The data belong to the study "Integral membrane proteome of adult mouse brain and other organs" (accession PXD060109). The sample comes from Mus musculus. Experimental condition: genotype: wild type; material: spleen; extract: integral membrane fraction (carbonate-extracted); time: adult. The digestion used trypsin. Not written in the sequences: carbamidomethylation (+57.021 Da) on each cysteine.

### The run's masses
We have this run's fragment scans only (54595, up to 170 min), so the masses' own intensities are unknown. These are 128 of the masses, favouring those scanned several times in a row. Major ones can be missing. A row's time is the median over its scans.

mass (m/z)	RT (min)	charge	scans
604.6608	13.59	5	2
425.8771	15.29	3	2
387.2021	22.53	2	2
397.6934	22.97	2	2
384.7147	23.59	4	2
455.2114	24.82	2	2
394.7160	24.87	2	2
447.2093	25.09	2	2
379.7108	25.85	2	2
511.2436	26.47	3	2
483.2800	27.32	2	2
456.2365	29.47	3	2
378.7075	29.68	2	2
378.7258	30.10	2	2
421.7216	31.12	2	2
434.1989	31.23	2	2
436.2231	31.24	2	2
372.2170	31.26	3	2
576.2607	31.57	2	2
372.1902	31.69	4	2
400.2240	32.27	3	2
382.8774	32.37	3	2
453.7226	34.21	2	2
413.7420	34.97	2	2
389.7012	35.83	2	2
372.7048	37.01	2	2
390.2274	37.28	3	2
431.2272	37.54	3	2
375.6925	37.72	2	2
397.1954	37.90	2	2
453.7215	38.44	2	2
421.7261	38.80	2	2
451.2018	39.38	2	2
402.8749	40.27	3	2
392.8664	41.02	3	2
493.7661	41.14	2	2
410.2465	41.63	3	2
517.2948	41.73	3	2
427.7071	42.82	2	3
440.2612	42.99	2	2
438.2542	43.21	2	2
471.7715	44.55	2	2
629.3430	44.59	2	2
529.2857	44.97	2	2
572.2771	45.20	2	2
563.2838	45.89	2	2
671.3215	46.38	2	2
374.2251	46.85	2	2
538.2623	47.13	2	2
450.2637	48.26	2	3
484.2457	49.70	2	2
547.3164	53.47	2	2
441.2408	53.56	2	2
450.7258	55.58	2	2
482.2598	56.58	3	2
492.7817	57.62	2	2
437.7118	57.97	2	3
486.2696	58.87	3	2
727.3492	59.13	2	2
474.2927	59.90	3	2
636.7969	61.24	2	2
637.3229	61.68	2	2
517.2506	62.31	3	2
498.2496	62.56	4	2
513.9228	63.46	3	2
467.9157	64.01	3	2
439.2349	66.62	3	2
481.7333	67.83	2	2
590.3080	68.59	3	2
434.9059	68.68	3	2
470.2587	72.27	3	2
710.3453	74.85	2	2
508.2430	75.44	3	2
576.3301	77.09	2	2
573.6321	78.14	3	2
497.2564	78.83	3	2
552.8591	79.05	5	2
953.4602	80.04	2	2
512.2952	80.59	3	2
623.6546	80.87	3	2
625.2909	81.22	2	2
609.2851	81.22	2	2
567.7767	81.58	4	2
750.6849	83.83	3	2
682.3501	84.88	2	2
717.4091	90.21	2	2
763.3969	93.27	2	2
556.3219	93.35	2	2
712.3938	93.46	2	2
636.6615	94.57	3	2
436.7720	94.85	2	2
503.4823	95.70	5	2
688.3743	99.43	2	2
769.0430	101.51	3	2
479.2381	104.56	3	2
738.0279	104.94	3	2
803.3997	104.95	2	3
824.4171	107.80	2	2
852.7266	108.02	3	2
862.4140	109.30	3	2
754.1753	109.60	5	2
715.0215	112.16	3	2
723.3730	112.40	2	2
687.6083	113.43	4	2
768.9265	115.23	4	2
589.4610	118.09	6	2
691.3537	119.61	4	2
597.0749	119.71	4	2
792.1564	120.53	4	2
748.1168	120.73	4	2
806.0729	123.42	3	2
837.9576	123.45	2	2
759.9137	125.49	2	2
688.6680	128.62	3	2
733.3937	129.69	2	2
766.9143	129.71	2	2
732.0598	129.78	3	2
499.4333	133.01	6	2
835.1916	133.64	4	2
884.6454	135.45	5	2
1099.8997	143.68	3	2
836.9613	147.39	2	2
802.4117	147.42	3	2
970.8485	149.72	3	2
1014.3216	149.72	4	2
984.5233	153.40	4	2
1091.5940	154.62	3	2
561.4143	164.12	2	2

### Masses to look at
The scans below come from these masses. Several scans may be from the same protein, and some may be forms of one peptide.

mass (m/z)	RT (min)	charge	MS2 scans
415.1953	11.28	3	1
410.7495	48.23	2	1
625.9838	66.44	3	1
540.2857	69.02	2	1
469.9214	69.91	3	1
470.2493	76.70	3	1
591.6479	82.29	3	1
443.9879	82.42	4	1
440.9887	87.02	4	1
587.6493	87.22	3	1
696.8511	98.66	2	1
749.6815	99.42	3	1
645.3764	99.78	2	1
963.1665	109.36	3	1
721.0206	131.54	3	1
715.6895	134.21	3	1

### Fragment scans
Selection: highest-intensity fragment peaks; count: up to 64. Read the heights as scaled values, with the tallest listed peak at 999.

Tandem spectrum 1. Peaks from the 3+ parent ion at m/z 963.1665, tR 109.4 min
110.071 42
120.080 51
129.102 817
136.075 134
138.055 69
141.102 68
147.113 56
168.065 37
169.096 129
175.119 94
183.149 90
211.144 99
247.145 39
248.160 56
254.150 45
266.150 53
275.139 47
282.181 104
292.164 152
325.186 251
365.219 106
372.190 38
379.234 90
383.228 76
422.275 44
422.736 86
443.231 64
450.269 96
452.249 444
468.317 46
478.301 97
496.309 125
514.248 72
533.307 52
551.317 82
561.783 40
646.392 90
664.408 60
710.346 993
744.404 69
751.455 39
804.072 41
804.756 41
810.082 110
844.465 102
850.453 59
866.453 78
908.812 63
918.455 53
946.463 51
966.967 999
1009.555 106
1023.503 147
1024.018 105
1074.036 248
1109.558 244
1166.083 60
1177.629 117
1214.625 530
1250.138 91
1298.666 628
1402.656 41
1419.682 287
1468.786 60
Peptide candidates:
* YKPAPLATLPSTLDPAEYDVSPETRR (0.99)
From: NADH dehydrogenase [ubiquinone] 1 beta subcomplex subunit 4 (Ndufb4, Q9CQC7)
Ions assigned: 136.075: Y immonium; 141.102: int PA-CO; 169.096: int PA; 175.119: y1; 183.149: int PL-CO; 211.144: int PL; 266.150: int PAP; 275.139: b2-NH3; 282.181: int APL; 292.164: b2; 372.190: b3-NH3; 379.234: int PAPL; 383.228: int PLAT; 422.736: y7^2; 443.231: b4-NH3; 450.269: int PAPLA; 496.309: int PLATL; 514.248: int PSTLD; 551.317: int PAPLAT; 561.783: y9^2; 710.346: y12^2; 844.465: y7; 908.812: y25^3; 918.455: y16^2; 966.967: y17^2; 1023.503: y18^2; 1074.036: y19^2; 1109.558: y20^2; 1166.083: y21^2; 1214.625: y22^2; 1250.138: y23^2; 1298.666: y24^2; 1402.656: y12-NH3; 1419.682: y12; 1468.786: b14

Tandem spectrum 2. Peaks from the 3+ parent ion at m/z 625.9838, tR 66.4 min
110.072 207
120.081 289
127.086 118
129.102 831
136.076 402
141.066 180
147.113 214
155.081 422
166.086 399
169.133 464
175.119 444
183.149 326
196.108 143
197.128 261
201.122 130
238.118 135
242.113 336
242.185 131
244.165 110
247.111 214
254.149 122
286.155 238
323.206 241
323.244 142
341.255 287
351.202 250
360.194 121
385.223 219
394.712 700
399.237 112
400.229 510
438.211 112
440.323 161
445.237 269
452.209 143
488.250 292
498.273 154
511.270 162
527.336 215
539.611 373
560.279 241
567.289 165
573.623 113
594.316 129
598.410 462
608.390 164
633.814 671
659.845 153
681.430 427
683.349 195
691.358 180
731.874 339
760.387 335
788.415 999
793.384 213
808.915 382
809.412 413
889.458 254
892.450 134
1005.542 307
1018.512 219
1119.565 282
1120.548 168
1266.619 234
Peptide candidates:
* GTTPGPVFTETPGPHPQR (0.99)
From: Receptor-interacting serine/threonine-protein kinase 3 (Ripk3, Q9QZL0)
Ions assigned: 110.072: H immonium; 120.081: F immonium; 127.086: int PG-CO; 141.066: b2-H2O; 155.081: int PG; 169.133: int PV-CO; 175.119: y1; 197.128: int PV; 242.113: b3-H2O; 254.149: int GPV; 286.155: y2-NH3; 351.202: int PGPV; 394.712: y7^2; 400.229: y3; 445.237: y8^2; 498.273: int PGPVF; 539.611: y15^3; 560.279: y10^2; 633.814: y11^2; 683.349: y12^2; 691.358: y6; 731.874: y13^2; 760.387: y14^2; 788.415: y7; 808.915: y15^2; 809.412: y15^2 iso1; 889.458: y8; 1018.512: y9; 1119.565: y10; 1266.619: y11

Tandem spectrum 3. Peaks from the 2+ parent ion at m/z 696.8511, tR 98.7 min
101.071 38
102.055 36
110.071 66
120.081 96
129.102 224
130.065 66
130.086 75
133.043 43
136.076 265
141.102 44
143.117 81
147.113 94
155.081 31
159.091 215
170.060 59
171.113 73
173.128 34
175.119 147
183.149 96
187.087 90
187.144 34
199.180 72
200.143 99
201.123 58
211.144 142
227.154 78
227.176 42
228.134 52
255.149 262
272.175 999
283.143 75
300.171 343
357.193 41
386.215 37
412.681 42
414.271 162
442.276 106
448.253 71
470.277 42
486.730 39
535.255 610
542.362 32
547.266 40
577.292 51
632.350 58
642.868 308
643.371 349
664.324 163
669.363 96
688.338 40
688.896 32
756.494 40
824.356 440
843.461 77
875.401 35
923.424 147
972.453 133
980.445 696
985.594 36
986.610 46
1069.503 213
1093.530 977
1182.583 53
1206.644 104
Peptide candidates:
* WILGVCSESVSR (0.99)
From: Erythroid membrane-associated protein (Ermap, Q9JLN5)
Ions assigned: 102.055: E immonium; 133.043: C(cam) immonium; 143.117: int LG-CO; 159.091: W immonium; 171.113: int LG; 175.119: y1; 199.180: int IL-CO; 227.176: int IL; 272.175: a2; 300.171: b2; 412.681: y7^2; 448.253: y4; 470.277: b4; 547.266: y10^2; 577.292: y5; 664.324: y6; 688.338: precursor-NH3^2; 824.356: y7; 923.424: y8; 980.445: y9; 1093.530: y10

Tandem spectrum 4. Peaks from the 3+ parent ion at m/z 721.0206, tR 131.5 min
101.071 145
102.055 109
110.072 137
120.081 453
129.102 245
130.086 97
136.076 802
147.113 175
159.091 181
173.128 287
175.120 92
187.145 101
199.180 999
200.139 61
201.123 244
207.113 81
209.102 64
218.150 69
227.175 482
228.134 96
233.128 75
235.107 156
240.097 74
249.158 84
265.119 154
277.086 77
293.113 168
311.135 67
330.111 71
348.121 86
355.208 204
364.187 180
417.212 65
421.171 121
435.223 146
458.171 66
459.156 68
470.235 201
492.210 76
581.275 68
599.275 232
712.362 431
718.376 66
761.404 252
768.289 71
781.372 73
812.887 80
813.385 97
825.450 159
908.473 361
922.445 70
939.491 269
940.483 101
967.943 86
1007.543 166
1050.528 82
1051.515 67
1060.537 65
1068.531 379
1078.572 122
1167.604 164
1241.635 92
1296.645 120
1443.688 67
Peptide candidates:
* LLYEQAM(ox)EVENLLEDHAK (0.99)
From: Erythroid membrane-associated protein (Ermap, Q9JLN5)
Ions assigned: 101.071: Q immonium; 102.055: E immonium; 110.072: H immonium; 129.102: y1-H2O; 130.086: y1-NH3; 136.076: Y immonium; 147.113: y1; 199.180: a2; 200.139: y2-H2O; 201.123: y2-NH3; 209.102: int HA; 218.150: y2; 227.175: b2; 228.134: int NL; 265.119: int YE-CO; 277.086: int M(ox)E; 293.113: int YE; 330.111: int AM(ox)E-H2O; 348.121: int AM(ox)E; 355.208: y3; 421.171: int YEQ; 470.235: y4; 492.210: int YEQA; 599.275: y5; 712.362: y6; 718.376: b6; 812.887: y14-H2O^2; 813.385: y14-H2O^2 iso1; 825.450: y7; 939.491: y8; 967.943: y16^2; 1050.528: y9-H2O; 1068.531: y9; 1167.604: y10; 1296.645: y11; 1443.688: y12

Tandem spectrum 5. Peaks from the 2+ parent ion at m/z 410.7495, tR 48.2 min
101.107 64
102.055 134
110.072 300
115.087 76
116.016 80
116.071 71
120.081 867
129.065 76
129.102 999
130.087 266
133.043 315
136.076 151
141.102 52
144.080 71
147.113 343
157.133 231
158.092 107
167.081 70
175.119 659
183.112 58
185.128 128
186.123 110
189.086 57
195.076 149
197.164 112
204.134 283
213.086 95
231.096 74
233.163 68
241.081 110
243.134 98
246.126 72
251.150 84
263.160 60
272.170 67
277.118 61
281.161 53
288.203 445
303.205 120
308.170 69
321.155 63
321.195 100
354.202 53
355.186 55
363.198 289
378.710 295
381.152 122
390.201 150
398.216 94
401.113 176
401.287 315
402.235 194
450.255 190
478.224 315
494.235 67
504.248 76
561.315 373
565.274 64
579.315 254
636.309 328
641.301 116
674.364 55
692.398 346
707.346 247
Peptide candidates:
* KLEFVGK (0.99)
From: Receptor-interacting serine/threonine-protein kinase 3 (Ripk3, Q9QZL0)
Ions assigned: 101.107: a1; 102.055: E immonium; 120.081: F immonium; 129.102: y1-H2O; 130.087: y1-NH3; 147.113: y1; 186.123: y2-H2O; 204.134: y2; 303.205: y3; 354.202: b3-NH3; 390.201: int LEF; 402.235: precursor-NH3^2; 579.315: y5; 692.398: y6
Likely also present: FLHQDIDSTR (3+), giving 175.119: y1; 363.198: y3; 398.216: b3; 478.224: y4; 641.301: b5

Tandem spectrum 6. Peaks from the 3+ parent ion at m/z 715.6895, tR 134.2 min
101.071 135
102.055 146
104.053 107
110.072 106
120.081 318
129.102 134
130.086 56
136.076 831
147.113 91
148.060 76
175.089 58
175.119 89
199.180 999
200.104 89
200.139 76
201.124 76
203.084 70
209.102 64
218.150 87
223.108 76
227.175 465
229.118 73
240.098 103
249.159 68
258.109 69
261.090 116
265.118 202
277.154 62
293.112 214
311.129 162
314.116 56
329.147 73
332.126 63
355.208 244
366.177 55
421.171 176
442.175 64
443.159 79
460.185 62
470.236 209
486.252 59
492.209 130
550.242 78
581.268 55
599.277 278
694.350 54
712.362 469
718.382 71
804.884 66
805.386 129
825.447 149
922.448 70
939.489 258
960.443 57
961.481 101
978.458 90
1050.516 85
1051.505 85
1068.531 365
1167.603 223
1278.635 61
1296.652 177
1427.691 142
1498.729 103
Against scan 4, this peptide measures about 15.99 Da lighter. Shared peaks include that scan's y4, y5, y6, y7, y8, y9, y10 and y11. Moved by the same mass: that scan's y12 to 1427.691.
Peptide candidates:
* LLYEQAMEVENLLEDHAK (0.99)
From: Erythroid membrane-associated protein (Ermap, Q9JLN5)
Ions assigned: 101.071: Q immonium; 102.055: E immonium; 104.053: M immonium; 110.072: H immonium; 129.102: y1-H2O; 130.086: y1-NH3; 136.076: Y immonium; 147.113: y1; 175.089: int AM-CO; 199.180: a2; 200.104: int QA; 200.139: y2-H2O; 201.124: y2-NH3; 203.084: int AM; 209.102: int HA; 218.150: y2; 227.175: b2; 229.118: int EV; 240.098: int EQ-H2O; 249.159: int LY-CO; 258.109: int EQ; 261.090: int ME; 265.118: int YE-CO; 277.154: int LY; 293.112: int YE; 314.116: int AME-H2O; 329.147: int EQA; 332.126: int AME; 355.208: y3; 421.171: int YEQ; 460.185: int EQAM; 470.236: y4; 492.209: int YEQA; 581.268: y5-H2O; 599.277: y5; 694.350: y6-H2O; 712.362: y6; 718.382: b6; 804.884: y14-H2O^2; 805.386: y14-NH3^2; 825.447: y7; 939.489: y8; 960.443: b8-H2O; 978.458: b8; 1050.516: y9-H2O; 1051.505: y9-NH3; 1068.531: y9; 1167.603: y10; 1278.635: y11-H2O; 1296.652: y11; 1427.691: y12; 1498.729: y13

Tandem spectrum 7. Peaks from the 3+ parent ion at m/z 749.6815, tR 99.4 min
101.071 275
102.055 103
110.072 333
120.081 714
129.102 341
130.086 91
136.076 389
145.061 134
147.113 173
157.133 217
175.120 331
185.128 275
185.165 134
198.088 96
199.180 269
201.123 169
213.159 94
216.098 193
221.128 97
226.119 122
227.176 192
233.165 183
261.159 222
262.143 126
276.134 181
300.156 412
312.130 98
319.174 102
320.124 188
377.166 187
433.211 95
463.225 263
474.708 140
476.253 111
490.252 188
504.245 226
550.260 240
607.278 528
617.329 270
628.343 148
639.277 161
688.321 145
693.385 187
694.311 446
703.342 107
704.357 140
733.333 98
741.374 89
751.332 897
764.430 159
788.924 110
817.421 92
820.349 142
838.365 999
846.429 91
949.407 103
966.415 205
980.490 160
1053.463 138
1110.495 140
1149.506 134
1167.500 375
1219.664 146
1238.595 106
Peptide candidates:
* LADFGLSTFQGGSQSGSGSGSGSR (0.99)
From: Receptor-interacting serine/threonine-protein kinase 3 (Ripk3, Q9QZL0)
Ions assigned: 101.071: Q immonium; 120.081: F immonium; 145.061: int GS; 157.133: a2; 175.120: y1; 185.128: b2; 198.088: int SQ-H2O; 201.123: int LS; 216.098: int SQ; 276.134: int FQ; 300.156: b3; 319.174: y3; 320.124: int DFG; 433.211: int DFGL; 463.225: y5; 474.708: y11-H2O^2; 476.253: a5; 504.245: b5; 550.260: y6; 607.278: y7; 617.329: b6; 639.277: y15-H2O^2; 694.311: y8; 704.357: b7; 751.332: y9; 820.349: y10-H2O; 838.365: y10; 966.415: y11; 1053.463: y12; 1167.500: y14

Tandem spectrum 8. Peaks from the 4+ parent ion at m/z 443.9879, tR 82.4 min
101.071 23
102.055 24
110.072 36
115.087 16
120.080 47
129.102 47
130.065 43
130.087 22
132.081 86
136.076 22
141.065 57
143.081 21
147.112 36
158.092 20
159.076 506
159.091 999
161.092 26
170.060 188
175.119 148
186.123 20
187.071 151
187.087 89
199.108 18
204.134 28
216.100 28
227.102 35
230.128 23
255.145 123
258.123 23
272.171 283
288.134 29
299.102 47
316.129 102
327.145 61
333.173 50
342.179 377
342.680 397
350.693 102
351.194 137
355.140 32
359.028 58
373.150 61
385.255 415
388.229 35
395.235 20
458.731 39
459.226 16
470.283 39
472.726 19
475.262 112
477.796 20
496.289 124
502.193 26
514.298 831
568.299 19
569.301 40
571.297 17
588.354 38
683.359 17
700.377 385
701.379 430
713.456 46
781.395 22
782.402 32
Peptide candidates:
* DAHKESYILQISNVR (0.90)
From: Erythroid membrane-associated protein (Ermap, Q9JLN5)
Ions assigned: 101.071: Q immonium; 102.055: E immonium; 110.072: H immonium; 136.076: Y immonium; 158.092: y1-NH3; 159.076: a2; 175.119: y1; 187.071: b2; 388.229: y3; 472.726: b8^2; 475.262: y4
Likely also present: DAWEIPR (2+), giving 272.171: y2; 373.150: b3; 385.255: y3; 502.193: b4; 514.298: y4; 700.377: y5

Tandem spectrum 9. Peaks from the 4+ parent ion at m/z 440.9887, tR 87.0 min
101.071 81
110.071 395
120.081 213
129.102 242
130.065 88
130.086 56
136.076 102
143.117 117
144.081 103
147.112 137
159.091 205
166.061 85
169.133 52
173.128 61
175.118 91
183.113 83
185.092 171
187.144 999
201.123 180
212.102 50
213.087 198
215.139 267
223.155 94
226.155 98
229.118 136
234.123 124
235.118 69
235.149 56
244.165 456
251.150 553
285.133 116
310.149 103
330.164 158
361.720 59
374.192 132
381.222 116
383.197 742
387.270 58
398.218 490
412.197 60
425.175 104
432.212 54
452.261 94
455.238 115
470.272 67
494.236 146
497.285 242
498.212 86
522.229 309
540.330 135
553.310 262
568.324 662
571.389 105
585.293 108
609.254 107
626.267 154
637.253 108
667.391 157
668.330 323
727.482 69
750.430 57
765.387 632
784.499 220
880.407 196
Peptide candidates:
* LHFVAVTLDPDTAHPK (0.99)
From: Erythroid membrane-associated protein (Ermap, Q9JLN5)
Ions assigned: 110.071: H immonium; 120.081: F immonium; 129.102: y1-H2O; 130.086: y1-NH3; 147.112: y1; 173.128: int VT-CO; 183.113: int VT-H2O; 185.092: int DP-CO; 187.144: int TL-CO; 201.123: int VT; 213.087: int DP; 215.139: int TL; 223.155: a2; 226.155: y2-H2O; 229.118: int LD; 235.118: int HP; 244.165: y2; 251.150: b2; 285.133: int HF; 310.149: int TAH; 330.164: int TLD; 374.192: y7-H2O^2; 381.222: y3; 383.197: y7^2; 398.218: b3; 425.175: int DTAH; 452.261: y4; 455.238: int HFVA; 497.285: b4; 522.229: int PDTAH; 540.330: a5; 553.310: y5; 568.324: b5; 667.391: b6; 668.330: y6; 750.430: b7-H2O; 765.387: y7; 880.407: y8

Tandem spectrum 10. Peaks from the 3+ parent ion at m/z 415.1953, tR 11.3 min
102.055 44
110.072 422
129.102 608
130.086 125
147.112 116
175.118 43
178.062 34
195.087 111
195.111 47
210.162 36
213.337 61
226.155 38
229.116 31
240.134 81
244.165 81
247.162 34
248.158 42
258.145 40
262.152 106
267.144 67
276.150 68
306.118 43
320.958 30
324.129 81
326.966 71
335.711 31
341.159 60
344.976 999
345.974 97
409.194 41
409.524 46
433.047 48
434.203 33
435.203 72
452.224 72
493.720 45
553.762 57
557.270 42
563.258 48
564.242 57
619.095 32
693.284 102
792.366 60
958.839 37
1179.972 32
Peptide candidates:
* HGEKVEECQK (0.99)
From: Plectin (Plec, Q9QXS1)
Ions assigned: 102.055: E immonium; 110.072: H immonium; 129.102: y1-H2O; 130.086: y1-NH3; 147.112: y1; 195.087: b2; 258.145: y2-NH3; 267.144: b5-H2O^2; 276.150: b5^2; 306.118: b3-H2O; 324.129: b3; 409.194: precursor-H2O^3; 409.524: precursor-NH3^3; 435.203: y3; 452.224: b4; 553.762: y9^2; 564.242: y4; 693.284: y5

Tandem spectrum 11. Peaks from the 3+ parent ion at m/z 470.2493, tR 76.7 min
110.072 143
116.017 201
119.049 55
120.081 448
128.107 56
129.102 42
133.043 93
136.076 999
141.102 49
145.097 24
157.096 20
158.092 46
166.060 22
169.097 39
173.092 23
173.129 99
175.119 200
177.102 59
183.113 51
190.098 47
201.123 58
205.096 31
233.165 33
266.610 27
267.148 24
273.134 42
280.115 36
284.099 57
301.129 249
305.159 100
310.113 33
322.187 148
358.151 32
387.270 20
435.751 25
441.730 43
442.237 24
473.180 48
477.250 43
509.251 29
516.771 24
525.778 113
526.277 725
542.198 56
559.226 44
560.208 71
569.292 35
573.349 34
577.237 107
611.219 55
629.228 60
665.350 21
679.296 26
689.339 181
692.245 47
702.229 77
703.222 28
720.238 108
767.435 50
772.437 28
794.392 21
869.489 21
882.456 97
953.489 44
Peptide candidates:
* VTASPAN(deam)GHWLVR (0.99)
From: Erythroid membrane-associated protein (Ermap, Q9JLN5)
Ions assigned: 110.072: H immonium; 158.092: y1-NH3; 173.129: a2; 175.119: y1; 183.113: b2-H2O; 201.123: b2; 387.270: y3; 441.730: y7^2; 477.250: y8^2; 525.778: y9^2; 569.292: y10^2; 573.349: y4; 767.435: y6; 882.456: y7; 953.489: y8

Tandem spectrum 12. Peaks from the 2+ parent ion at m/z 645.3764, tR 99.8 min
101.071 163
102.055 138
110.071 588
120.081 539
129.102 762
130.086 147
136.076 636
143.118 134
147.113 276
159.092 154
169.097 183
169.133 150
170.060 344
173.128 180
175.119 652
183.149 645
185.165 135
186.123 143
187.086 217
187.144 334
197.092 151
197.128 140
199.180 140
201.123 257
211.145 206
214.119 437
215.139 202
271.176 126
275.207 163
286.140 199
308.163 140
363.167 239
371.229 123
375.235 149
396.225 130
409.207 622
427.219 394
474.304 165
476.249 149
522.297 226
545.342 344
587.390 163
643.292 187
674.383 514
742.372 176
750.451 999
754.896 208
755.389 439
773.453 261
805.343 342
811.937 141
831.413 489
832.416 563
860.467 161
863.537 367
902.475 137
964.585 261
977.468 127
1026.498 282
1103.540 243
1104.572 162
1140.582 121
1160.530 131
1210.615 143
Peptide candidates:
* (pyro)-QTLTIYQALKK (0.99)
From: Plectin (Plec, Q9QXS1)
Ions assigned: 101.071: Q immonium; 129.102: y1-H2O; 130.086: y1-NH3; 136.076: Y immonium; 147.113: y1; 275.207: y2; 308.163: b3-H2O; 363.167: int YQA; 409.207: b4-H2O; 427.219: b4; 476.249: int IYQA; 522.297: b5-H2O; 587.390: y5; 750.451: y6; 831.413: b7; 863.537: y7; 902.475: b8; 964.585: y8

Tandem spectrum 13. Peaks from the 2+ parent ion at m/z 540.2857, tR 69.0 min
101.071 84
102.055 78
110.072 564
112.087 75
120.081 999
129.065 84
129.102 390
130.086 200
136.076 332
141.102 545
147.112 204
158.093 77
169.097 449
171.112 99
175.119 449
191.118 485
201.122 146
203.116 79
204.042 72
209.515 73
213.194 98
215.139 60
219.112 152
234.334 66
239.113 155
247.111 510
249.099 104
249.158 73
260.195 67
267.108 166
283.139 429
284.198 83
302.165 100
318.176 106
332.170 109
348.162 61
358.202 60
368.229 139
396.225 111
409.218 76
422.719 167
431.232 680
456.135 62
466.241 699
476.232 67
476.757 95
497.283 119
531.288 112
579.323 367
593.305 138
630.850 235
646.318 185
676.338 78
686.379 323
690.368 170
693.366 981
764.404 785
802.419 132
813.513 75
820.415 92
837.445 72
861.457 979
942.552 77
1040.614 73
Peptide candidates:
* FAPANIGYAR (0.99)
From: Transmembrane 7 superfamily member 3 (Tm7sf3, Q9CRG1)
Ions assigned: 112.087: R-NH3 immonium; 120.081: F immonium; 136.076: Y immonium; 141.102: int AP-CO; 158.093: y1-NH3; 169.097: int AP; 171.112: int IG; 175.119: y1; 191.118: a2; 219.112: b2; 283.139: int PAN; 396.225: int PANI; 409.218: y3; 422.719: y8-NH3^2; 431.232: y8^2; 466.241: y4; 579.323: y5; 676.338: y6-NH3; 693.366: y6; 764.404: y7; 861.457: y8

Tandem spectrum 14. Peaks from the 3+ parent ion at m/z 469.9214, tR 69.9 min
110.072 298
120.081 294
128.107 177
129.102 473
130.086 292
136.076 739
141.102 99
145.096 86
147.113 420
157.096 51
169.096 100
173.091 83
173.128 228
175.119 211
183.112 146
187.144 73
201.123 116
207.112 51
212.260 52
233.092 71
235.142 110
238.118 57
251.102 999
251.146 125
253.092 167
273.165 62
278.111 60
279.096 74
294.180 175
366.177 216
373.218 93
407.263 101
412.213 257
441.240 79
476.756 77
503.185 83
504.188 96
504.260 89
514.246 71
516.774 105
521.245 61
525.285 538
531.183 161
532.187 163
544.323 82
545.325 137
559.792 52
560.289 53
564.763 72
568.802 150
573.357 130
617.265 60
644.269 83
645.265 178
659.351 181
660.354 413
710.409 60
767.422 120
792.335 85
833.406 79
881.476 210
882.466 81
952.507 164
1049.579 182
Against scan 11, the neutral mass is about 0.98 Da lighter. Recurring here: scan 11's b2, y1, y4 and y6. Shifted by that mass, divided by the ion's charge: scan 11's y7 to 881.476, y7^2 to 441.240, y8 to 952.507, y8^2 to 476.756, y9^2 to 525.285.
Peptide candidates:
* VTASPANGHWLVR (0.99)
From: Erythroid membrane-associated protein (Ermap, Q9JLN5)
Ions assigned: 110.072: H immonium; 173.128: a2; 175.119: y1; 183.112: b2-H2O; 201.123: b2; 441.240: y7^2; 476.756: y8^2; 516.774: y9-NH3^2; 525.285: y9^2; 559.792: y10-H2O^2; 560.289: y10-NH3^2; 568.802: y10^2; 573.357: y4; 710.409: y5; 767.422: y6; 881.476: y7; 952.507: y8; 1049.579: y9
Likely also present: DYDHLFK (2+), giving 147.113: y1; 279.096: b2; 294.180: y2; 407.263: y3; 531.183: b4; 544.323: y4; 644.269: b5; 659.351: y5

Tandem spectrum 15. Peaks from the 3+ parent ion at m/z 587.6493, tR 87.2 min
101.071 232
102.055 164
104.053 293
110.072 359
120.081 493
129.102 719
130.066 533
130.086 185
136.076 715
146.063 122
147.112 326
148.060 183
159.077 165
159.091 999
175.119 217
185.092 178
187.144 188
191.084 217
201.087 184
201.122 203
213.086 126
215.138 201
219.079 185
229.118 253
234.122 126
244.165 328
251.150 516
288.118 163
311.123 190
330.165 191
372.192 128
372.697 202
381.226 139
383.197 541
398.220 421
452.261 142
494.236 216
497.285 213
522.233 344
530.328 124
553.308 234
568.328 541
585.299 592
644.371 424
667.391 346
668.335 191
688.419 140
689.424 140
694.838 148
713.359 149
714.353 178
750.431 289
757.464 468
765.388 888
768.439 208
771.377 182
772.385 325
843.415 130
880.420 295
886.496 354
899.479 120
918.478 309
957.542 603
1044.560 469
The same neutral mass as scan 9, at another charge and at about the same time. Shared peaks include scan 9's y2, y3, y4, y5, y6, y7, y7^2 and y8.
Peptide candidates:
* LHFVAVTLDPDTAHPK (0.99)
From: Erythroid membrane-associated protein (Ermap, Q9JLN5)
Ions assigned: 110.072: H immonium; 120.081: F immonium; 129.102: y1-H2O; 130.086: y1-NH3; 147.112: y1; 244.165: y2; 251.150: b2; 288.118: int DTA; 330.165: int TLD; 381.226: y3; 383.197: y7^2; 398.220: b3; 452.261: y4; 497.285: b4; 522.233: int PDTAH; 553.308: y5; 568.328: b5; 667.391: b6; 668.335: y6; 750.431: b7-H2O; 765.388: y7; 768.439: b7; 880.420: y8

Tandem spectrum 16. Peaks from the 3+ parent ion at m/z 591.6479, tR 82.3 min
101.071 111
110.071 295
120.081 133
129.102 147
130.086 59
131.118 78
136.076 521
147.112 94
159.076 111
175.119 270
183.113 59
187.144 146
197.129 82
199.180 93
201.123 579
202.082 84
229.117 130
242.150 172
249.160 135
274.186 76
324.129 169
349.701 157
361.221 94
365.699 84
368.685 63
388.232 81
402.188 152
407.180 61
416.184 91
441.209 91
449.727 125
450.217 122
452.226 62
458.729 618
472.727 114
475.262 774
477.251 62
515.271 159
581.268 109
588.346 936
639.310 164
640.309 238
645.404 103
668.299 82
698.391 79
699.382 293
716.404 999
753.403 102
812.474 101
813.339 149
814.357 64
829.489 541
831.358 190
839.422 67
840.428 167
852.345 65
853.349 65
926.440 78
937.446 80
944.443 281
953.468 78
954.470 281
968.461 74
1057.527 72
Same neutral mass as scan 8, at another charge and at about the same time. The peaks in common include scan 8's b8^2, y1, y3 and y4.
Peptide candidates:
* DAHKESYILQISNVR (0.99)
From: Erythroid membrane-associated protein (Ermap, Q9JLN5)
Ions assigned: 101.071: Q immonium; 110.071: H immonium; 136.076: Y immonium; 159.076: a2; 175.119: y1; 183.113: int IS-H2O; 201.123: int IS; 202.082: int SN; 242.150: int LQ; 274.186: y2; 324.129: b3; 349.701: y6-H2O^2; 388.232: y3; 407.180: b7-H2O^2; 416.184: b7^2; 452.226: b4; 472.727: b8^2; 475.262: y4; 581.268: b5; 588.346: y5; 640.309: a6; 668.299: b6; 698.391: y6-H2O; 699.382: y6-NH3; 716.404: y6; 829.489: y7; 831.358: b7; 926.440: b8-H2O; 944.443: b8; 1057.527: b9

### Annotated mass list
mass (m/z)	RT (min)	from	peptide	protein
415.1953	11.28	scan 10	HGEKVEECQK	Plec
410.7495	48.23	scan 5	KLEFVGK	Ripk3
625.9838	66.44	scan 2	GTTPGPVFTETPGPHPQR	Ripk3
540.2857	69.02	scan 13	FAPANIGYAR	Tm7sf3
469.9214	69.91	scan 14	VTASPANGHWLVR	Ermap
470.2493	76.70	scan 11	VTASPAN(deam)GHWLVR	Ermap
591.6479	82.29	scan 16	DAHKESYILQISNVR	Ermap
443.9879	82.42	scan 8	DAHKESYILQISNVR	Ermap
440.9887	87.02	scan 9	LHFVAVTLDPDTAHPK	Ermap
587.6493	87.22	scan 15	LHFVAVTLDPDTAHPK	Ermap
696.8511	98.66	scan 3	WILGVCSESVSR	Ermap
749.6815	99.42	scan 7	LADFGLSTFQGGSQSGSGSGSGSR	Ripk3
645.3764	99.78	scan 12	(pyro)-QTLTIYQALKK	Plec
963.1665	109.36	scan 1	YKPAPLATLPSTLDPAEYDVSPETRR	Ndufb4
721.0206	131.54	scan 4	LLYEQAM(ox)EVENLLEDHAK	Ermap
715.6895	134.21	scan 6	LLYEQAMEVENLLEDHAK	Ermap

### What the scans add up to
- Scans 2, 5 and 7: 3 peptides of Receptor-interacting serine/threonine-protein kinase 3 (Ripk3, Q9QZL0). These scans cover residues 24-30, 159-182 and 397-414 of its 486 residues.
- Scans 3, 4, 6, 8, 9, 11, 14, 15 and 16: 5 peptides of Erythroid membrane-associated protein (Ermap, Q9JLN5). These scans cover residues 100-114, 277-294, 326-341, 396-407 and 411-423 of its 566 residues.
- Scans 10 and 12: 2 peptides of Plectin (Plec, Q9QXS1). These scans cover residues 1406-1415 and 3846-3856 of its 4691 residues.